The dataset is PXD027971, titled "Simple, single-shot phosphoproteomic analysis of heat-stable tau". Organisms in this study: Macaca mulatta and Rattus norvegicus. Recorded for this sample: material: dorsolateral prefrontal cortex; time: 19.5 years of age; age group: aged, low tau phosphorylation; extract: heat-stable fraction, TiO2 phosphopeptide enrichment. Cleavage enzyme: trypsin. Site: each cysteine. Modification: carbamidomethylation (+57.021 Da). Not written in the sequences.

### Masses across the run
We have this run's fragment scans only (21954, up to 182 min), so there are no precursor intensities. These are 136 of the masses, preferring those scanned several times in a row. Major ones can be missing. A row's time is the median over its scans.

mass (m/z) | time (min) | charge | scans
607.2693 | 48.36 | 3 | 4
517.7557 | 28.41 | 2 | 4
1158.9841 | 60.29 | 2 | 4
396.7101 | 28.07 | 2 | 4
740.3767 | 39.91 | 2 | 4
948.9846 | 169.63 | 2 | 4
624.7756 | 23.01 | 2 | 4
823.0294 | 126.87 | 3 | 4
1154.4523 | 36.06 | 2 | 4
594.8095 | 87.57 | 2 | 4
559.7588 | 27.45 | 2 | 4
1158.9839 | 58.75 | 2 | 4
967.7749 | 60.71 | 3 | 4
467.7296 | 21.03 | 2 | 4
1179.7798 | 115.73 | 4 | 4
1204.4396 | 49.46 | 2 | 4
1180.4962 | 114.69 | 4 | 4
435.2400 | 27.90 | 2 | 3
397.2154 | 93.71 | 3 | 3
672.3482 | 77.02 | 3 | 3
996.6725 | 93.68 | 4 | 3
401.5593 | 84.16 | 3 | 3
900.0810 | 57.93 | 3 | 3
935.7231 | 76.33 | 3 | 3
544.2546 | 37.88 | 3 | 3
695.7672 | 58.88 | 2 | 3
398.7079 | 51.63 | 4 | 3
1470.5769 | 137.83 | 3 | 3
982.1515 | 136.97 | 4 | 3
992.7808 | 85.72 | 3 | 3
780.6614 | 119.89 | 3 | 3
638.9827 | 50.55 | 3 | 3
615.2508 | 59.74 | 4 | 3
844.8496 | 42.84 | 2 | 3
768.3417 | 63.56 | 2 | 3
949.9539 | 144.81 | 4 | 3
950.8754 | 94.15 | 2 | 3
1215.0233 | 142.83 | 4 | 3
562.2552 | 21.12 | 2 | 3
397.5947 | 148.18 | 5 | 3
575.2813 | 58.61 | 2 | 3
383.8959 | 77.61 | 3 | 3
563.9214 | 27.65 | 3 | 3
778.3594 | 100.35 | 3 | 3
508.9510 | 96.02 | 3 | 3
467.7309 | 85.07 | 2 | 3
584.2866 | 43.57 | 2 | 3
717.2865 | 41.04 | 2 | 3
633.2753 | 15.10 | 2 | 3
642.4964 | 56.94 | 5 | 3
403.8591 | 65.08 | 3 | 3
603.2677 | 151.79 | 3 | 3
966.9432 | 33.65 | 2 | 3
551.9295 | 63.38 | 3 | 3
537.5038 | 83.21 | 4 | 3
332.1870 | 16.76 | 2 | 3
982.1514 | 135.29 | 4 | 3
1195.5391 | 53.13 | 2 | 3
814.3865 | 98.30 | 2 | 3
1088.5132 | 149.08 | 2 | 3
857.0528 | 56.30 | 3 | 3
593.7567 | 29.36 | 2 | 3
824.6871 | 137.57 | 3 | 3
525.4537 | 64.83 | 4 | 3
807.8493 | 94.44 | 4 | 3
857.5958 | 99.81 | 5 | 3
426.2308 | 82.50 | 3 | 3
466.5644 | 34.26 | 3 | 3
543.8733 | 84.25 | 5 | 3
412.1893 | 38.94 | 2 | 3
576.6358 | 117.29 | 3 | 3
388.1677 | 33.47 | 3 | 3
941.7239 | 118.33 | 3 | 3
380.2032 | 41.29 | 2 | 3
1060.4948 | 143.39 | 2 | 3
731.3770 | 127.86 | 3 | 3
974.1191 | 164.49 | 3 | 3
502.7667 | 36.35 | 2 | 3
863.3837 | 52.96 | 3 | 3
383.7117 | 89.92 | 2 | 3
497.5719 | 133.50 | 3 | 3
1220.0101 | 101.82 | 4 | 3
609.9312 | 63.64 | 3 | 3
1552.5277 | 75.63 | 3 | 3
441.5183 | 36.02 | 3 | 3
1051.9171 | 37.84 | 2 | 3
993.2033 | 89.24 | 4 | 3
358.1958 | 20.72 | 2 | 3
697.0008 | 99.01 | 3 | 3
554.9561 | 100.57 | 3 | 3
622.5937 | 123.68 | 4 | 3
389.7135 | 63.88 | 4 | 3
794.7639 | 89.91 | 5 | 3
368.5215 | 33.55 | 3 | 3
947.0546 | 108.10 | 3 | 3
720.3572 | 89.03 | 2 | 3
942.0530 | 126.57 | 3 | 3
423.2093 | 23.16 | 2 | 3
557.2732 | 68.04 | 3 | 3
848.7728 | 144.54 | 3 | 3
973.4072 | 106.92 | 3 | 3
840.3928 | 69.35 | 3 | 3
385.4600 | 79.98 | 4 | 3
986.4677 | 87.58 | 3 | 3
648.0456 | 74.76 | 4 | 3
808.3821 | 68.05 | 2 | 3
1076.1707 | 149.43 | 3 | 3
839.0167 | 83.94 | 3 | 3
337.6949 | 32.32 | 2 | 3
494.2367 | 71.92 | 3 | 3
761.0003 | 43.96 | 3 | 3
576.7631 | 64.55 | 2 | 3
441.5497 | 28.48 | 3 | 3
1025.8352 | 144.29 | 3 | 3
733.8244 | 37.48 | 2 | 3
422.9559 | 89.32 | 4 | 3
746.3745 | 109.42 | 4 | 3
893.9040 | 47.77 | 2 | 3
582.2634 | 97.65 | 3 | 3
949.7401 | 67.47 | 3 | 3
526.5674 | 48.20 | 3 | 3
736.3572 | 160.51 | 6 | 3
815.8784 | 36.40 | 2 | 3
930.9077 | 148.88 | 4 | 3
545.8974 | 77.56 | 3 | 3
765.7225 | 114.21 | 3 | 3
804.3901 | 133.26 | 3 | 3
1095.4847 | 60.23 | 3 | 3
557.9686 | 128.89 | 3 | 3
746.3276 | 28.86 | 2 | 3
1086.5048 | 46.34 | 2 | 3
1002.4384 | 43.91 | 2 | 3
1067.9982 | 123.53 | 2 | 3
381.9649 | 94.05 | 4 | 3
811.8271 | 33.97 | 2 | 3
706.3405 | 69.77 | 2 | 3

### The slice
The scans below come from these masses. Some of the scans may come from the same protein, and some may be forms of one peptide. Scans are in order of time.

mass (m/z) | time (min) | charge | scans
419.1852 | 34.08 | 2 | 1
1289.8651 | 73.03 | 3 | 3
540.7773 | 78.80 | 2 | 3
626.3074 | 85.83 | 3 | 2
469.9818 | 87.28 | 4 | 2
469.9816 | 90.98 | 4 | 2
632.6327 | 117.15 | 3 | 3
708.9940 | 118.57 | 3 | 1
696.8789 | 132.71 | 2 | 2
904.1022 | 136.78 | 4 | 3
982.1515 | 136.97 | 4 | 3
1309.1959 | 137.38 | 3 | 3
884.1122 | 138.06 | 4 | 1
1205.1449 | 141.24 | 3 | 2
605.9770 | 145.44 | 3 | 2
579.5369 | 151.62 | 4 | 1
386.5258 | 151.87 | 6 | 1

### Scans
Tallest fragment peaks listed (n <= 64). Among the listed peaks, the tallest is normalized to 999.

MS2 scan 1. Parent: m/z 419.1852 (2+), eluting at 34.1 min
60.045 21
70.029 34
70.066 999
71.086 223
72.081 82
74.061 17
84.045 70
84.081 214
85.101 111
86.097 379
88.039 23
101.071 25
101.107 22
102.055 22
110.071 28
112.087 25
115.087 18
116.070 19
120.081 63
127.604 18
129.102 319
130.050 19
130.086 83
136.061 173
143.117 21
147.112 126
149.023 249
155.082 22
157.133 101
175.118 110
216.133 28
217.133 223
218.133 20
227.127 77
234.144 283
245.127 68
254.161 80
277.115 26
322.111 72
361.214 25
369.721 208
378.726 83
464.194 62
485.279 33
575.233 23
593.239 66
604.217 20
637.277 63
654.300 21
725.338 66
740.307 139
Best hit: PFEDDSK
Est. probability: 98%
Fragment matches: 60.045 immonium S; 70.066 immonium P; 84.045 immonium E-H2O; 84.081 immonium K-NH3; 88.039 immonium D; 101.107 immonium K; 102.055 immonium E; 120.081 immonium F; 129.102 y1-H2O; 130.086 y1-NH3; 147.112 y1; 216.133 y2-H2O; 217.133 a2; 234.144 y2; 245.127 b2; 277.115 internal FE; 464.194 y4; 575.233 y5-H2O; 593.239 y5; 604.217 b5; 740.307 y6

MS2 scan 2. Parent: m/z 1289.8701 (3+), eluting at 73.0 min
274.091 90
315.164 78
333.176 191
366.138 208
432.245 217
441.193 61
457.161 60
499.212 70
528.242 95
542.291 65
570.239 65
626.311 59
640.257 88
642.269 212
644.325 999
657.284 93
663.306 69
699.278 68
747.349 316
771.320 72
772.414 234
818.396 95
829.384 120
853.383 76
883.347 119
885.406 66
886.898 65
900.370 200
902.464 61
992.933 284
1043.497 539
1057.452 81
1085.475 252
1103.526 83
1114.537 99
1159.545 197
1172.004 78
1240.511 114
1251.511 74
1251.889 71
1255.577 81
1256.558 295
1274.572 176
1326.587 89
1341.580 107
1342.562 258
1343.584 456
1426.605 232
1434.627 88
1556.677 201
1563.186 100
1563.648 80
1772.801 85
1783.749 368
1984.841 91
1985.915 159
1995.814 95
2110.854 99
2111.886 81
Best hit: unassigned

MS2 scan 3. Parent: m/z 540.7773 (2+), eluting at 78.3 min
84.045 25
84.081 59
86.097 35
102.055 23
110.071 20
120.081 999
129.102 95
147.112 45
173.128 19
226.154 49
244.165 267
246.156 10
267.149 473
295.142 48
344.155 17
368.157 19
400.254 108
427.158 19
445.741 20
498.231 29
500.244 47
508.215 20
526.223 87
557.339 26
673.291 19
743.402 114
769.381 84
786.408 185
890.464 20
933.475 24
Best hit: FFGGDR(cit)GVPK
Est. probability: 90%
Fragment matches: 84.081 immonium K-NH3; 120.081 immonium F; 129.102 y1-H2O; 147.112 y1; 226.154 y2-H2O; 244.165 y2; 267.149 a2; 295.142 b2; 400.254 y4; 557.339 y5; 769.381 y8-NH3; 786.408 y8; 933.475 y9

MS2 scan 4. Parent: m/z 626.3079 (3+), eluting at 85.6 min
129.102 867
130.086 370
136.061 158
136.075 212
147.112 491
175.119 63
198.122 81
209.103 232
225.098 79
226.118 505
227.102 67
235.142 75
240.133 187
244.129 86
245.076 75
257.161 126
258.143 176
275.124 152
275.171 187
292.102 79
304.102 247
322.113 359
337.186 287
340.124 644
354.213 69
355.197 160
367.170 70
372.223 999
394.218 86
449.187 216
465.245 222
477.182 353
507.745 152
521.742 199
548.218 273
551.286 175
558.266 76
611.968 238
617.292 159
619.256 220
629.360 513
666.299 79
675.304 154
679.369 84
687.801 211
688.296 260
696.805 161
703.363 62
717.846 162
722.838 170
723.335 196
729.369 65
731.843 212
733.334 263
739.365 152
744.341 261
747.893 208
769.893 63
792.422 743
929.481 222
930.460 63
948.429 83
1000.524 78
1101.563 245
Best hit: DSHHAAR(cit)TAHYGSLPQK
Est. probability: 90%
Fragment matches: 129.102 y1-H2O; 130.086 y1-NH3; 136.075 immonium Y; 147.112 y1; 198.122 internal PQ-CO; 209.103 internal HA; 225.098 internal SH; 226.118 internal PQ; 257.161 y2-H2O; 258.143 y2-NH3; 275.124 internal HH; 275.171 y2; 322.113 b3-H2O; 340.124 b3; 354.213 y3-H2O; 355.197 y3-NH3; 372.223 y3; 449.187 a4; 465.245 y8 2+; 477.182 b4; 548.218 b5; 551.286 y10 2+; 619.256 b6; 629.360 y6; 687.801 b13-H2O 2+; 688.296 b13-NH3 2+; 696.805 b13 2+; 744.341 b14-H2O 2+; 792.422 y7; 929.481 y8; 948.429 b9; 1000.524 y9; 1101.563 y10

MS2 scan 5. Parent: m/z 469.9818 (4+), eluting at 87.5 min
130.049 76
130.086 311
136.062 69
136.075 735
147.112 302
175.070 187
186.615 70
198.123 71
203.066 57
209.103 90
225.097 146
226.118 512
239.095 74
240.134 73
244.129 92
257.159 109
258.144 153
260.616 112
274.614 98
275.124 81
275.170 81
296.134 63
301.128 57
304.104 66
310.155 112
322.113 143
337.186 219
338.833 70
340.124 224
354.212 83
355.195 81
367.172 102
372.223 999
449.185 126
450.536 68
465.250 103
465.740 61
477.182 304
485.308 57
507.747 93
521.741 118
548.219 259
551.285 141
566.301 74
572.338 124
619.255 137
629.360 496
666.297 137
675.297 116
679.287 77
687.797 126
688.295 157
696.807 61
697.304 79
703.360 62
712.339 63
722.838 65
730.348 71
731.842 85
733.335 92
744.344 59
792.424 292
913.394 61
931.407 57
Same neutral mass as scan 4, at another charge, but 2 min later. Recurring here: scan 4's b6, b13 2+, y1, y2, y3, y6, y7 and y10 2+.
Best hit: DSHHAAR(cit)TAHYGSLPQK
Est. probability: 90%
Fragment matches: 130.086 y1-NH3; 136.075 immonium Y; 147.112 y1; 175.070 a2; 186.615 y3 2+; 198.123 internal PQ-CO; 203.066 b2; 209.103 internal HA; 225.097 internal SH; 226.118 internal PQ; 239.095 b4 2+; 257.159 y2-H2O; 258.144 y2-NH3; 274.614 b5 2+; 275.124 internal HH; 275.170 y2; 301.128 b6-H2O 2+; 322.113 b3-H2O; 340.124 b3; 354.212 y3-H2O; 355.195 y3-NH3; 372.223 y3; 449.185 a4; 477.182 b4; 485.308 y4; 548.219 b5; 551.285 y10 2+; 572.338 y5; 619.255 b6; 629.360 y6; 687.797 b13-H2O 2+; 688.295 b13-NH3 2+; 696.807 b13 2+; 697.304 b13 2+ 13C; 744.344 b14-H2O 2+; 792.424 y7; 931.407 b9-NH3

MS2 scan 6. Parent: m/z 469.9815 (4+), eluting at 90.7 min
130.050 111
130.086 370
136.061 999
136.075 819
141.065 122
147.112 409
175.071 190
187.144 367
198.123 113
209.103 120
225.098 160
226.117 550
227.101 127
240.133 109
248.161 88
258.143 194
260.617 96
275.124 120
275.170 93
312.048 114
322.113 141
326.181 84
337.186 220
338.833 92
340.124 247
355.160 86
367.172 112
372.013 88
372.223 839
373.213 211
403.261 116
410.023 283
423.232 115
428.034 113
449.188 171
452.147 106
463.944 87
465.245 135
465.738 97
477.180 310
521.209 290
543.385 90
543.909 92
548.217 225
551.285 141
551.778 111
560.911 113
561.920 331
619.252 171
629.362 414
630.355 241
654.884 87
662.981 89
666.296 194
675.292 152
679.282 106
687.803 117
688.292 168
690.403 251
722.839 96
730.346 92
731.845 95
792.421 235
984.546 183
Same precursor as scan 5, but 3 min later. Recurring here: scan 5's b5, b6, y1, y2, y3, y6, y7 and y10 2+.
Best hit: DSHHAAR(cit)TAHYGSLPQK
Est. probability: 60%
Close rivals: DSHHAARTAHYGSLPQK via the M+1 peak [35%]
Fragment matches (top candidate): 130.086 y1-NH3; 136.075 immonium Y; 147.112 y1; 175.071 a2; 198.123 internal PQ-CO; 209.103 internal HA; 225.098 internal SH; 226.117 internal PQ; 258.143 y2-NH3; 275.124 internal HH; 275.170 y2; 322.113 b3-H2O; 340.124 b3; 372.223 y3; 449.188 a4; 465.245 y8 2+; 477.180 b4; 548.217 b5; 551.285 y10 2+; 619.252 b6; 629.362 y6; 687.803 b13-H2O 2+; 688.292 b13-NH3 2+; 792.421 y7

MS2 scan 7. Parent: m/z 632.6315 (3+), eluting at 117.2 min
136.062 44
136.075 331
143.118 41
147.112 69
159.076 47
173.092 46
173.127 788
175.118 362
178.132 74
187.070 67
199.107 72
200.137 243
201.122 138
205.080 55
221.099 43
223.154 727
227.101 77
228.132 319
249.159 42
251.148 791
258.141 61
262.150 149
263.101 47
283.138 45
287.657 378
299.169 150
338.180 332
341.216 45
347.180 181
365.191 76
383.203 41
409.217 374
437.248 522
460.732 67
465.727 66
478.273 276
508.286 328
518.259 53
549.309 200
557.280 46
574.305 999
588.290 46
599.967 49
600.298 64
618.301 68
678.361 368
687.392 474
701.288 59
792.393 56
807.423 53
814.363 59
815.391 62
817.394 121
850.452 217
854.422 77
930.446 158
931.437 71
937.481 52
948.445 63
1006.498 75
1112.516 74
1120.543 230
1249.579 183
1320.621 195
Best hit: HLNLAENS(ph)SYIHVYR
Est. probability: 95%
Fragment matches: 136.075 immonium Y; 175.118 y1; 200.137 internal LN-CO; 223.154 a2; 228.132 internal LN; 251.148 b2; 287.657 y4 2+; 299.169 internal NLA; 338.180 y2; 341.216 internal LNL; 347.180 b3-H2O; 365.191 b3; 437.248 y3; 460.732 y7-NH3 2+; 478.273 b4; 549.309 b5; 557.280 y4-NH3; 574.305 y4; 599.967 parent-H3PO4 3+; 600.298 parent-H3PO4 3+ 13C; 687.392 y5; 701.288 y11-NH3 2+; 792.393 b7; 814.363 y13-H2O 2+; 850.452 y6; 937.481 y7; 948.445 b9-H3PO4; 1006.498 y8-H3PO4; 1120.543 y9-H3PO4; 1249.579 y10-H3PO4; 1320.621 y11-H3PO4

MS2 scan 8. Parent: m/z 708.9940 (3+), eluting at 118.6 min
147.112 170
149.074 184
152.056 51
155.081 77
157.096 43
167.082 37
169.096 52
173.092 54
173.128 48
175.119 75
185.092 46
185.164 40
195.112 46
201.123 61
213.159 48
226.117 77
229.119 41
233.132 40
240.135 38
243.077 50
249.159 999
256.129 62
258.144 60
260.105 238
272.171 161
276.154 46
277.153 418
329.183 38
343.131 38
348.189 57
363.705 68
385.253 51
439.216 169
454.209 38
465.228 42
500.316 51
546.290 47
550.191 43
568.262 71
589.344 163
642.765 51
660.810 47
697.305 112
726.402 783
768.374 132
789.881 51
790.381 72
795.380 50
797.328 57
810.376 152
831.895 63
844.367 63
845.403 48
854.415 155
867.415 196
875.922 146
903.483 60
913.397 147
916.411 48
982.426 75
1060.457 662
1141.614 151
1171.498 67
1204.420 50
Best hit: YLAT(ph)ASTMDHARHGFLPR via the M+1 peak
Est. probability: 30%
Close rivals: YLATAS(ph)TMDHARHGFLPR via the M+1 peak [25%]; YLATAST(ph)MDHARHGFLPR via the M+1 peak [5%]
The doubt is over which residue is modified.
Fragment matches (top candidate): 175.119 y1; 249.159 a2; 272.171 y2; 277.153 b2; 348.189 b3; 363.705 y6 2+; 385.253 y3; 589.344 y5; 726.402 y6; 789.881 y14-NH3 2+; 790.381 y14-NH3 2+ 13C

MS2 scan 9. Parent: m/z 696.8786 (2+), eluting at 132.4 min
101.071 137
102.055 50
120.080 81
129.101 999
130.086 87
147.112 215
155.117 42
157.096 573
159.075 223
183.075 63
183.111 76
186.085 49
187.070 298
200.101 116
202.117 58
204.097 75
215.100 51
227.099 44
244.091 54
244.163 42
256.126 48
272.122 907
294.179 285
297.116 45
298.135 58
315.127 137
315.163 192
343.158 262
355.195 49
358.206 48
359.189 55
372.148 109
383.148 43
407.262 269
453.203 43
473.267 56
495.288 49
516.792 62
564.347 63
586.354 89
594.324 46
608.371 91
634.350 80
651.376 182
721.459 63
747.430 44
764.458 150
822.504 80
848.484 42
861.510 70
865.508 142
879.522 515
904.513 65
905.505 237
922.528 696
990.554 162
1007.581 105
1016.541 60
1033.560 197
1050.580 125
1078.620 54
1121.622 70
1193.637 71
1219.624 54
Best hit: GVDAQGTLSR(cit)IFK
Est. probability: 90%
Fragment matches: 101.071 immonium Q; 120.080 immonium F; 129.101 a2; 130.086 y1-NH3; 147.112 y1; 157.096 b2; 159.075 internal GT; 186.085 internal QG; 187.070 internal DA; 200.101 internal AQ; 215.100 internal VD; 272.122 b3; 294.179 y2; 315.127 internal DAQ; 315.163 a4; 343.158 b4; 358.206 internal LSR(cit); 359.189 internal GTLS; 372.148 internal DAQG; 407.262 y3; 453.203 b5-H2O; 516.792 y9-H2O 2+; 564.347 y4; 634.350 y5-NH3; 651.376 y5; 747.430 y6-NH3; 764.458 y6; 848.484 y7-NH3; 865.508 y7; 904.513 y8-H2O; 905.505 y8-NH3; 922.528 y8; 1033.560 y9-NH3; 1050.580 y9; 1121.622 y10; 1219.624 y11-NH3

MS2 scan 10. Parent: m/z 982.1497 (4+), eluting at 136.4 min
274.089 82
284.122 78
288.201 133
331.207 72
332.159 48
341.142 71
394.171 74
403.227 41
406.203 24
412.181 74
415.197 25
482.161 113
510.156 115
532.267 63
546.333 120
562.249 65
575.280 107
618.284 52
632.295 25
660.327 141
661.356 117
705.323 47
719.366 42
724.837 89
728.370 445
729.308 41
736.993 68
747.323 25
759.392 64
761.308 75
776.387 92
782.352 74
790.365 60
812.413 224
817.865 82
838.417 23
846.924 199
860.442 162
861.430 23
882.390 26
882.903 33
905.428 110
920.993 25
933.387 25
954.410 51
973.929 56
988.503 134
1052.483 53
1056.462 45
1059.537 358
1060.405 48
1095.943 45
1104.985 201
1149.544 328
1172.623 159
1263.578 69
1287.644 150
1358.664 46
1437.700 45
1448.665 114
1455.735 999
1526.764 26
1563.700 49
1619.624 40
Best hit: GQPYATEWSDDESGNPFGGS(ph)EAN(deam)GGANPFEDDSKGVR
Est. probability: 90%
Fragment matches: 331.207 y3; 332.159 internal PYA; 546.333 y5; 562.249 internal PYATE; 575.280 y10 2+; 618.284 b6; 632.295 y11 2+; 661.356 y6; 724.837 y14 2+; 729.308 b7-H2O; 747.323 b7; 776.387 y7; 782.352 y15 2+; 817.865 y16 2+; 882.390 y17 2+; 905.428 y8; 933.387 b8; 973.929 y20-H3PO4 2+; 1052.483 y9; 1060.405 y30 3+; 1149.544 y10; 1263.578 y11; 1448.665 y14; 1563.700 y15; 1619.624 b15-H2O

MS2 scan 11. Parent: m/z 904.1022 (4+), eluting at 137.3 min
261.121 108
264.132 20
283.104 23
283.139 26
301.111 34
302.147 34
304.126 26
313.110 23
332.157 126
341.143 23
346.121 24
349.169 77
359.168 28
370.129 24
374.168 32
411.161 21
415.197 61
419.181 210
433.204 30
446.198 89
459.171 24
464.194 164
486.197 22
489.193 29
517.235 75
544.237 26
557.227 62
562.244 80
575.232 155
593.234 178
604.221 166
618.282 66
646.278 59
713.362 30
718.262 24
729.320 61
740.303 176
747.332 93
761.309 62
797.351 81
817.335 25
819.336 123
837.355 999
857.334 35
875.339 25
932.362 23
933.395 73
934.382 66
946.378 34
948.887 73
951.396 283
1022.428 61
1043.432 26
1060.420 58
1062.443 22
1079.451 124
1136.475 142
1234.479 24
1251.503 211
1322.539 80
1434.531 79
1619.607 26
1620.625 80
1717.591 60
Compared with scan 10, the neutral mass is about 312.19 Da lighter. The peaks in common include scan 10's b6, b7 and b8. Shifted by that mass: that scan's y6 to 349.169 (y3 here), y7 to 464.194 (y4 here), y8 to 593.234 (y5 here), y9 to 740.303 (y6 here), y10 to 837.355 (y7 here).
Best hit: GQPYATEWSDDESGNPFGGS(ph)EAN(deam)GGANPFEDDSK
Est. probability: 85%
Fragment matches: 261.121 internal PY; 283.139 b3; 301.111 internal AN(deam)GG; 302.147 internal PFG; 332.157 internal PYA; 349.169 y3; 359.168 internal NPF; 374.168 internal PFE; 419.181 y7 2+; 433.204 internal PYAT; 446.198 b4; 464.194 y4; 489.193 internal PFED; 517.235 b5; 562.244 internal PYATE; 593.234 y5; 604.221 internal PFEDD; 618.282 b6; 729.320 b7-H2O; 740.303 y6; 747.332 b7; 819.336 y7-H2O; 837.355 y7; 933.395 b8; 951.396 y8; 1022.428 y9; 1079.451 y10; 1136.475 y11; 1234.479 y12-NH3; 1251.503 y12; 1322.539 y13; 1619.607 b15-H2O

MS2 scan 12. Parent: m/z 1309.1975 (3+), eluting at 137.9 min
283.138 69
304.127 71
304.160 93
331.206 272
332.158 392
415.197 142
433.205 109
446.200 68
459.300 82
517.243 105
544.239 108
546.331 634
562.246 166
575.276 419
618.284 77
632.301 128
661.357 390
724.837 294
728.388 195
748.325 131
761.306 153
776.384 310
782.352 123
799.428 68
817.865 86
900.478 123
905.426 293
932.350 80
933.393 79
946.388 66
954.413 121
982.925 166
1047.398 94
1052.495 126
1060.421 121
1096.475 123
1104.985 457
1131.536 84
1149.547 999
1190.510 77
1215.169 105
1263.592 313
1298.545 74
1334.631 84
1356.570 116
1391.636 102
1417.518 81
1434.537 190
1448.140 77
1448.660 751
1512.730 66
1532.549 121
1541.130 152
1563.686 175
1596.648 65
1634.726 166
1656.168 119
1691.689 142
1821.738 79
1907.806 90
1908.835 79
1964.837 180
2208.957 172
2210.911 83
The same neutral mass as scan 10, at another charge. The peaks in common include scan 10's y10 2+, y11, y11 2+, y14, y14 2+, y15, y15 2+ and y16 2+.
Best hit: GQPYATEWSDDESGNPFGGS(ph)EAN(deam)GGANPFEDDSKGVR
Est. probability: 90%
Fragment matches: 283.138 b3; 331.206 y3; 332.158 internal PYA; 433.205 internal PYAT; 446.200 b4; 459.300 y4; 517.243 b5; 546.331 y5; 562.246 internal PYATE; 575.276 y10 2+; 618.284 b6; 632.301 y11 2+; 661.357 y6; 724.837 y14 2+; 748.325 internal PYATEW; 776.384 y7; 782.352 y15 2+; 817.865 y16 2+; 905.426 y8; 933.393 b8; 1052.495 y9; 1131.536 y10-H2O; 1149.547 y10; 1263.592 y11; 1334.631 y12; 1391.636 y13; 1448.660 y14; 1541.130 y30-H3PO4 2+; 1563.686 y15; 1634.726 y16; 1656.168 y32-H3PO4 2+; 1691.689 y33-H3PO4 2+; 1821.738 y35-H3PO4 2+

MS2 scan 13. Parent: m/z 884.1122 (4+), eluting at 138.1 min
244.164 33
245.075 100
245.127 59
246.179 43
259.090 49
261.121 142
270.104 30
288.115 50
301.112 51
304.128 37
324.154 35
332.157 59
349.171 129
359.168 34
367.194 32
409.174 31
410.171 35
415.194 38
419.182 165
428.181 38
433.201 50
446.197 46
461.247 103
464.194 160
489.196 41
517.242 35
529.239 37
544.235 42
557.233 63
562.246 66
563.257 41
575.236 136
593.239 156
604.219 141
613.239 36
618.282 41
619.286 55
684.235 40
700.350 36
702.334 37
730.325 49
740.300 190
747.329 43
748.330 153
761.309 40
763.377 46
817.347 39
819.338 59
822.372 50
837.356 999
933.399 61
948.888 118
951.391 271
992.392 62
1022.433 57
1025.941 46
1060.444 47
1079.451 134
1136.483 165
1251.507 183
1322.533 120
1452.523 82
Against scan 11, the neutral mass is about 79.96 Da lighter. Recurring here: scan 11's y7, y7 2+, y8, y9, y10, y11, y12 and y13.
Best hit: GQPYATEWSDDESGNPFGGSEAN(deam)GGANPFEDDSK
Est. probability: 98%
Fragment matches: 245.075 internal DE; 245.127 internal PF; 261.121 internal PY; 288.115 y5-H2O 2+; 301.112 internal AN(deam)GG; 332.157 internal PYA; 349.171 y3; 359.168 internal NPF; 410.171 y7-H2O 2+; 419.182 y7 2+; 428.181 b4-H2O; 433.201 internal PYAT; 446.197 b4; 464.194 y4; 489.196 internal PFED; 517.242 b5; 562.246 internal PYATE; 575.236 y5-H2O; 593.239 y5; 604.219 internal PFEDD; 618.282 b6; 740.300 y6; 747.329 b7; 761.309 y15-NH3 2+; 819.338 y7-H2O; 837.356 y7; 933.399 b8; 948.888 y19 2+; 951.391 y8; 1022.433 y9; 1079.451 y10; 1136.483 y11; 1251.507 y12; 1322.533 y13

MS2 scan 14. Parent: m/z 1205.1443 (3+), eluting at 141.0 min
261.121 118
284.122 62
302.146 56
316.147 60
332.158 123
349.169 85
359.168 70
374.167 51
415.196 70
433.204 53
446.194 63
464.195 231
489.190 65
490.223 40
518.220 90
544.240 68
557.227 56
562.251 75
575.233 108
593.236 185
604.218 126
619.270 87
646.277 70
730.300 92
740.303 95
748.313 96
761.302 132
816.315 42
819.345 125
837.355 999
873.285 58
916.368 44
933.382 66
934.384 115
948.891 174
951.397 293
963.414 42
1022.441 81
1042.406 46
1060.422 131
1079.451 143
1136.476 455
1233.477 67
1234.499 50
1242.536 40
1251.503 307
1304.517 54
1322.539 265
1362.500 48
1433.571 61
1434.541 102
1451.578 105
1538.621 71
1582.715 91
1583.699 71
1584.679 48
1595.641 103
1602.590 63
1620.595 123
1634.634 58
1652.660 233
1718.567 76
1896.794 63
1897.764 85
Same neutral mass as scan 11, in a different charge state, but 4 min later. Shared peaks include scan 11's y6, y7, y8, y9, y10, y11, y12 and y13.
Best hit: GQPYATEWSDDESGNPFGGS(ph)EAN(deam)GGANPFEDDSK
Est. probability: 80%
Close rivals: GQ(deam)PYATEWSDDESGNPFGGS(ph)EANGGANPFEDDSK [10%]
Fragment matches (top candidate): 261.121 internal PY; 302.146 internal PFG; 332.158 internal PYA; 349.169 y3; 359.168 internal NPF; 374.167 internal PFE; 433.204 internal PYAT; 464.195 y4; 593.236 y5; 604.218 internal PFEDD; 730.300 b7-NH3; 740.303 y6; 819.345 y7-H2O; 837.355 y7; 916.368 b8-NH3; 933.382 y8-H2O; 951.397 y8; 1022.441 y9; 1079.451 y10; 1136.476 y11; 1251.503 y12; 1304.517 y13-H2O; 1322.539 y13; 1362.500 b12-NH3; 1433.571 y14-H2O; 1434.541 y14-NH3; 1451.578 y14; 1620.595 b15-NH3; 1634.634 y17-H3PO4

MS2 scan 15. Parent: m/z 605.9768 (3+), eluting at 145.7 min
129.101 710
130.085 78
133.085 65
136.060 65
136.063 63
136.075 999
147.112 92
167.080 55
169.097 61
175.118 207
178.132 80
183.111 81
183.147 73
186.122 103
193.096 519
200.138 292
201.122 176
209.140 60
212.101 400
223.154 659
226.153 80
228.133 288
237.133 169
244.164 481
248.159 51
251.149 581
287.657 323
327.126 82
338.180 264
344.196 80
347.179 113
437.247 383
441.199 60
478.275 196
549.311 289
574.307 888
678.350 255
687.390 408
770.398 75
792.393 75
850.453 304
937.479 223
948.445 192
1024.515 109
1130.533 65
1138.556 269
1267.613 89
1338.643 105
Relative to scan 7, this peptide measures about 79.96 Da lighter. The peaks in common include that scan's y1, y2, y3, y4, y4 2+, y5, y6 and y7.
Best hit: HLNLAENSSYIHVYR
Est. probability: 99%
Fragment matches: 136.075 immonium Y; 175.118 y1; 200.138 internal LN-CO; 209.140 internal HV-CO; 223.154 a2; 228.133 internal LN; 237.133 internal HV; 251.149 b2; 287.657 y4 2+; 338.180 y2; 344.196 y5 2+; 347.179 b3-H2O; 437.247 y3; 478.275 b4; 549.311 b5; 574.307 y4; 678.350 b6; 687.390 y5; 792.393 b7; 850.453 y6; 937.479 y7; 948.445 b9-H2O; 1024.515 y8; 1138.556 y9; 1267.613 y10; 1338.643 y11

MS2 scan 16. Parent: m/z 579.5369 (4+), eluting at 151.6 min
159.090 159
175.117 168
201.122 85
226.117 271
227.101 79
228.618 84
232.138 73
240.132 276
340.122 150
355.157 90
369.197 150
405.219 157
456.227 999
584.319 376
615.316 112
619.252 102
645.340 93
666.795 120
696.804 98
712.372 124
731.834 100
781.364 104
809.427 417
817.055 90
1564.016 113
Best hit: DSHHAARTAHYGSLPQKSHGR via the M+2 peak
Est. probability: 99%
Fragment matches: 175.117 y1; 201.122 internal SL; 226.117 internal PQ; 228.618 y4 2+; 232.138 y2; 340.122 b3; 369.197 y3; 405.219 y7 2+; 456.227 y4; 584.319 y5; 615.316 y11 2+; 619.252 b6; 712.372 y6; 809.427 y7

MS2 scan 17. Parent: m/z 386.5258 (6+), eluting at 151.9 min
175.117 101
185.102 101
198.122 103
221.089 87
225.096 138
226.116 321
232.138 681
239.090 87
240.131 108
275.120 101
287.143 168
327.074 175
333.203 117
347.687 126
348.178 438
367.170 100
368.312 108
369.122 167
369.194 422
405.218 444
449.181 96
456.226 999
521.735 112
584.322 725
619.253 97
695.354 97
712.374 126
Best hit: DSHHAARTAHYGSLPQKSHGR via the M+1 peak
Est. probability: 90%
Fragment matches: 175.117 y1; 185.102 y3 2+; 198.122 internal PQ-CO; 221.089 internal YG; 225.096 internal SH; 226.116 internal PQ; 232.138 y2; 239.090 b4 2+; 275.120 internal HH; 347.687 y6-H2O 2+; 348.178 y6-NH3 2+; 369.194 y3; 405.218 y7 2+; 456.226 y4; 584.322 y5; 619.253 b6; 695.354 y6-NH3; 712.374 y6

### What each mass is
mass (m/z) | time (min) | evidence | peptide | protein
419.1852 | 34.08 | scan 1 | PFEDDSK | PACSIN1
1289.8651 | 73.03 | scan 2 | unknown | -
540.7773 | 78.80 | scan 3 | FFGGDR(cit)GVPK | Myelin basic protein (A0A8J8YSG1)
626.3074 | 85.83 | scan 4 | DSHHAAR(cit)TAHYGSLPQK | Myelin basic protein (A0A8J8YSG1)
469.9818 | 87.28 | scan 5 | DSHHAAR(cit)TAHYGSLPQK | Myelin basic protein (A0A8J8YSG1)
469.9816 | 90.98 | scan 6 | DSHHAAR(cit)TAHYGSLPQK (modification uncertain) | Myelin basic protein (A0A8J8YSG1)
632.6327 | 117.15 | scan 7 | HLNLAENS(ph)SYIHVYR | PACSIN1
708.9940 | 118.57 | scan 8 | YLAT(ph)ASTMDHARHGFLPR via the M+1 peak (only a guess) | Myelin basic protein (A0A8J8YSG1), if the peptide is right
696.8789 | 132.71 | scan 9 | GVDAQGTLSR(cit)IFK | Myelin basic protein (A0A8J8YSG1)
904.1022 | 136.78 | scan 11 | GQPYATEWSDDESGNPFGGS(ph)EAN(deam)GGANPFEDDSK | PACSIN1
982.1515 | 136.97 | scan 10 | GQPYATEWSDDESGNPFGGS(ph)EAN(deam)GGANPFEDDSKGVR | PACSIN1
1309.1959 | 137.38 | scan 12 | GQPYATEWSDDESGNPFGGS(ph)EAN(deam)GGANPFEDDSKGVR | PACSIN1
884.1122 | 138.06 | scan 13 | GQPYATEWSDDESGNPFGGSEAN(deam)GGANPFEDDSK | PACSIN1
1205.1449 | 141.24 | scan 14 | GQPYATEWSDDESGNPFGGS(ph)EAN(deam)GGANPFEDDSK (uncertain) | PACSIN1
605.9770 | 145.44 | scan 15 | HLNLAENSSYIHVYR | PACSIN1
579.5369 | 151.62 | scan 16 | DSHHAARTAHYGSLPQKSHGR via the M+2 peak | Myelin basic protein (A0A8J8YSG1)
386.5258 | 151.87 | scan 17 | DSHHAARTAHYGSLPQKSHGR via the M+1 peak | Myelin basic protein (A0A8J8YSG1)

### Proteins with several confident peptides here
- Scans 1, 7, 10, 11, 12, 13, 14 and 15: 4 peptides of Protein kinase C and casein kinase substrate in neurons protein 1 (PACSIN1, G7MRS0). These scans cover residues 255-269 and 353-389 of its 444 residues.
- Scans 3, 4, 5, 6, 9, 16 and 17: 4 peptides of Myelin basic protein (EGK_09789, A0A8J8YSG1). These scans cover residues 178-187, 193-213 and 277-289 of its 304 residues. Scan 8 may belong here too.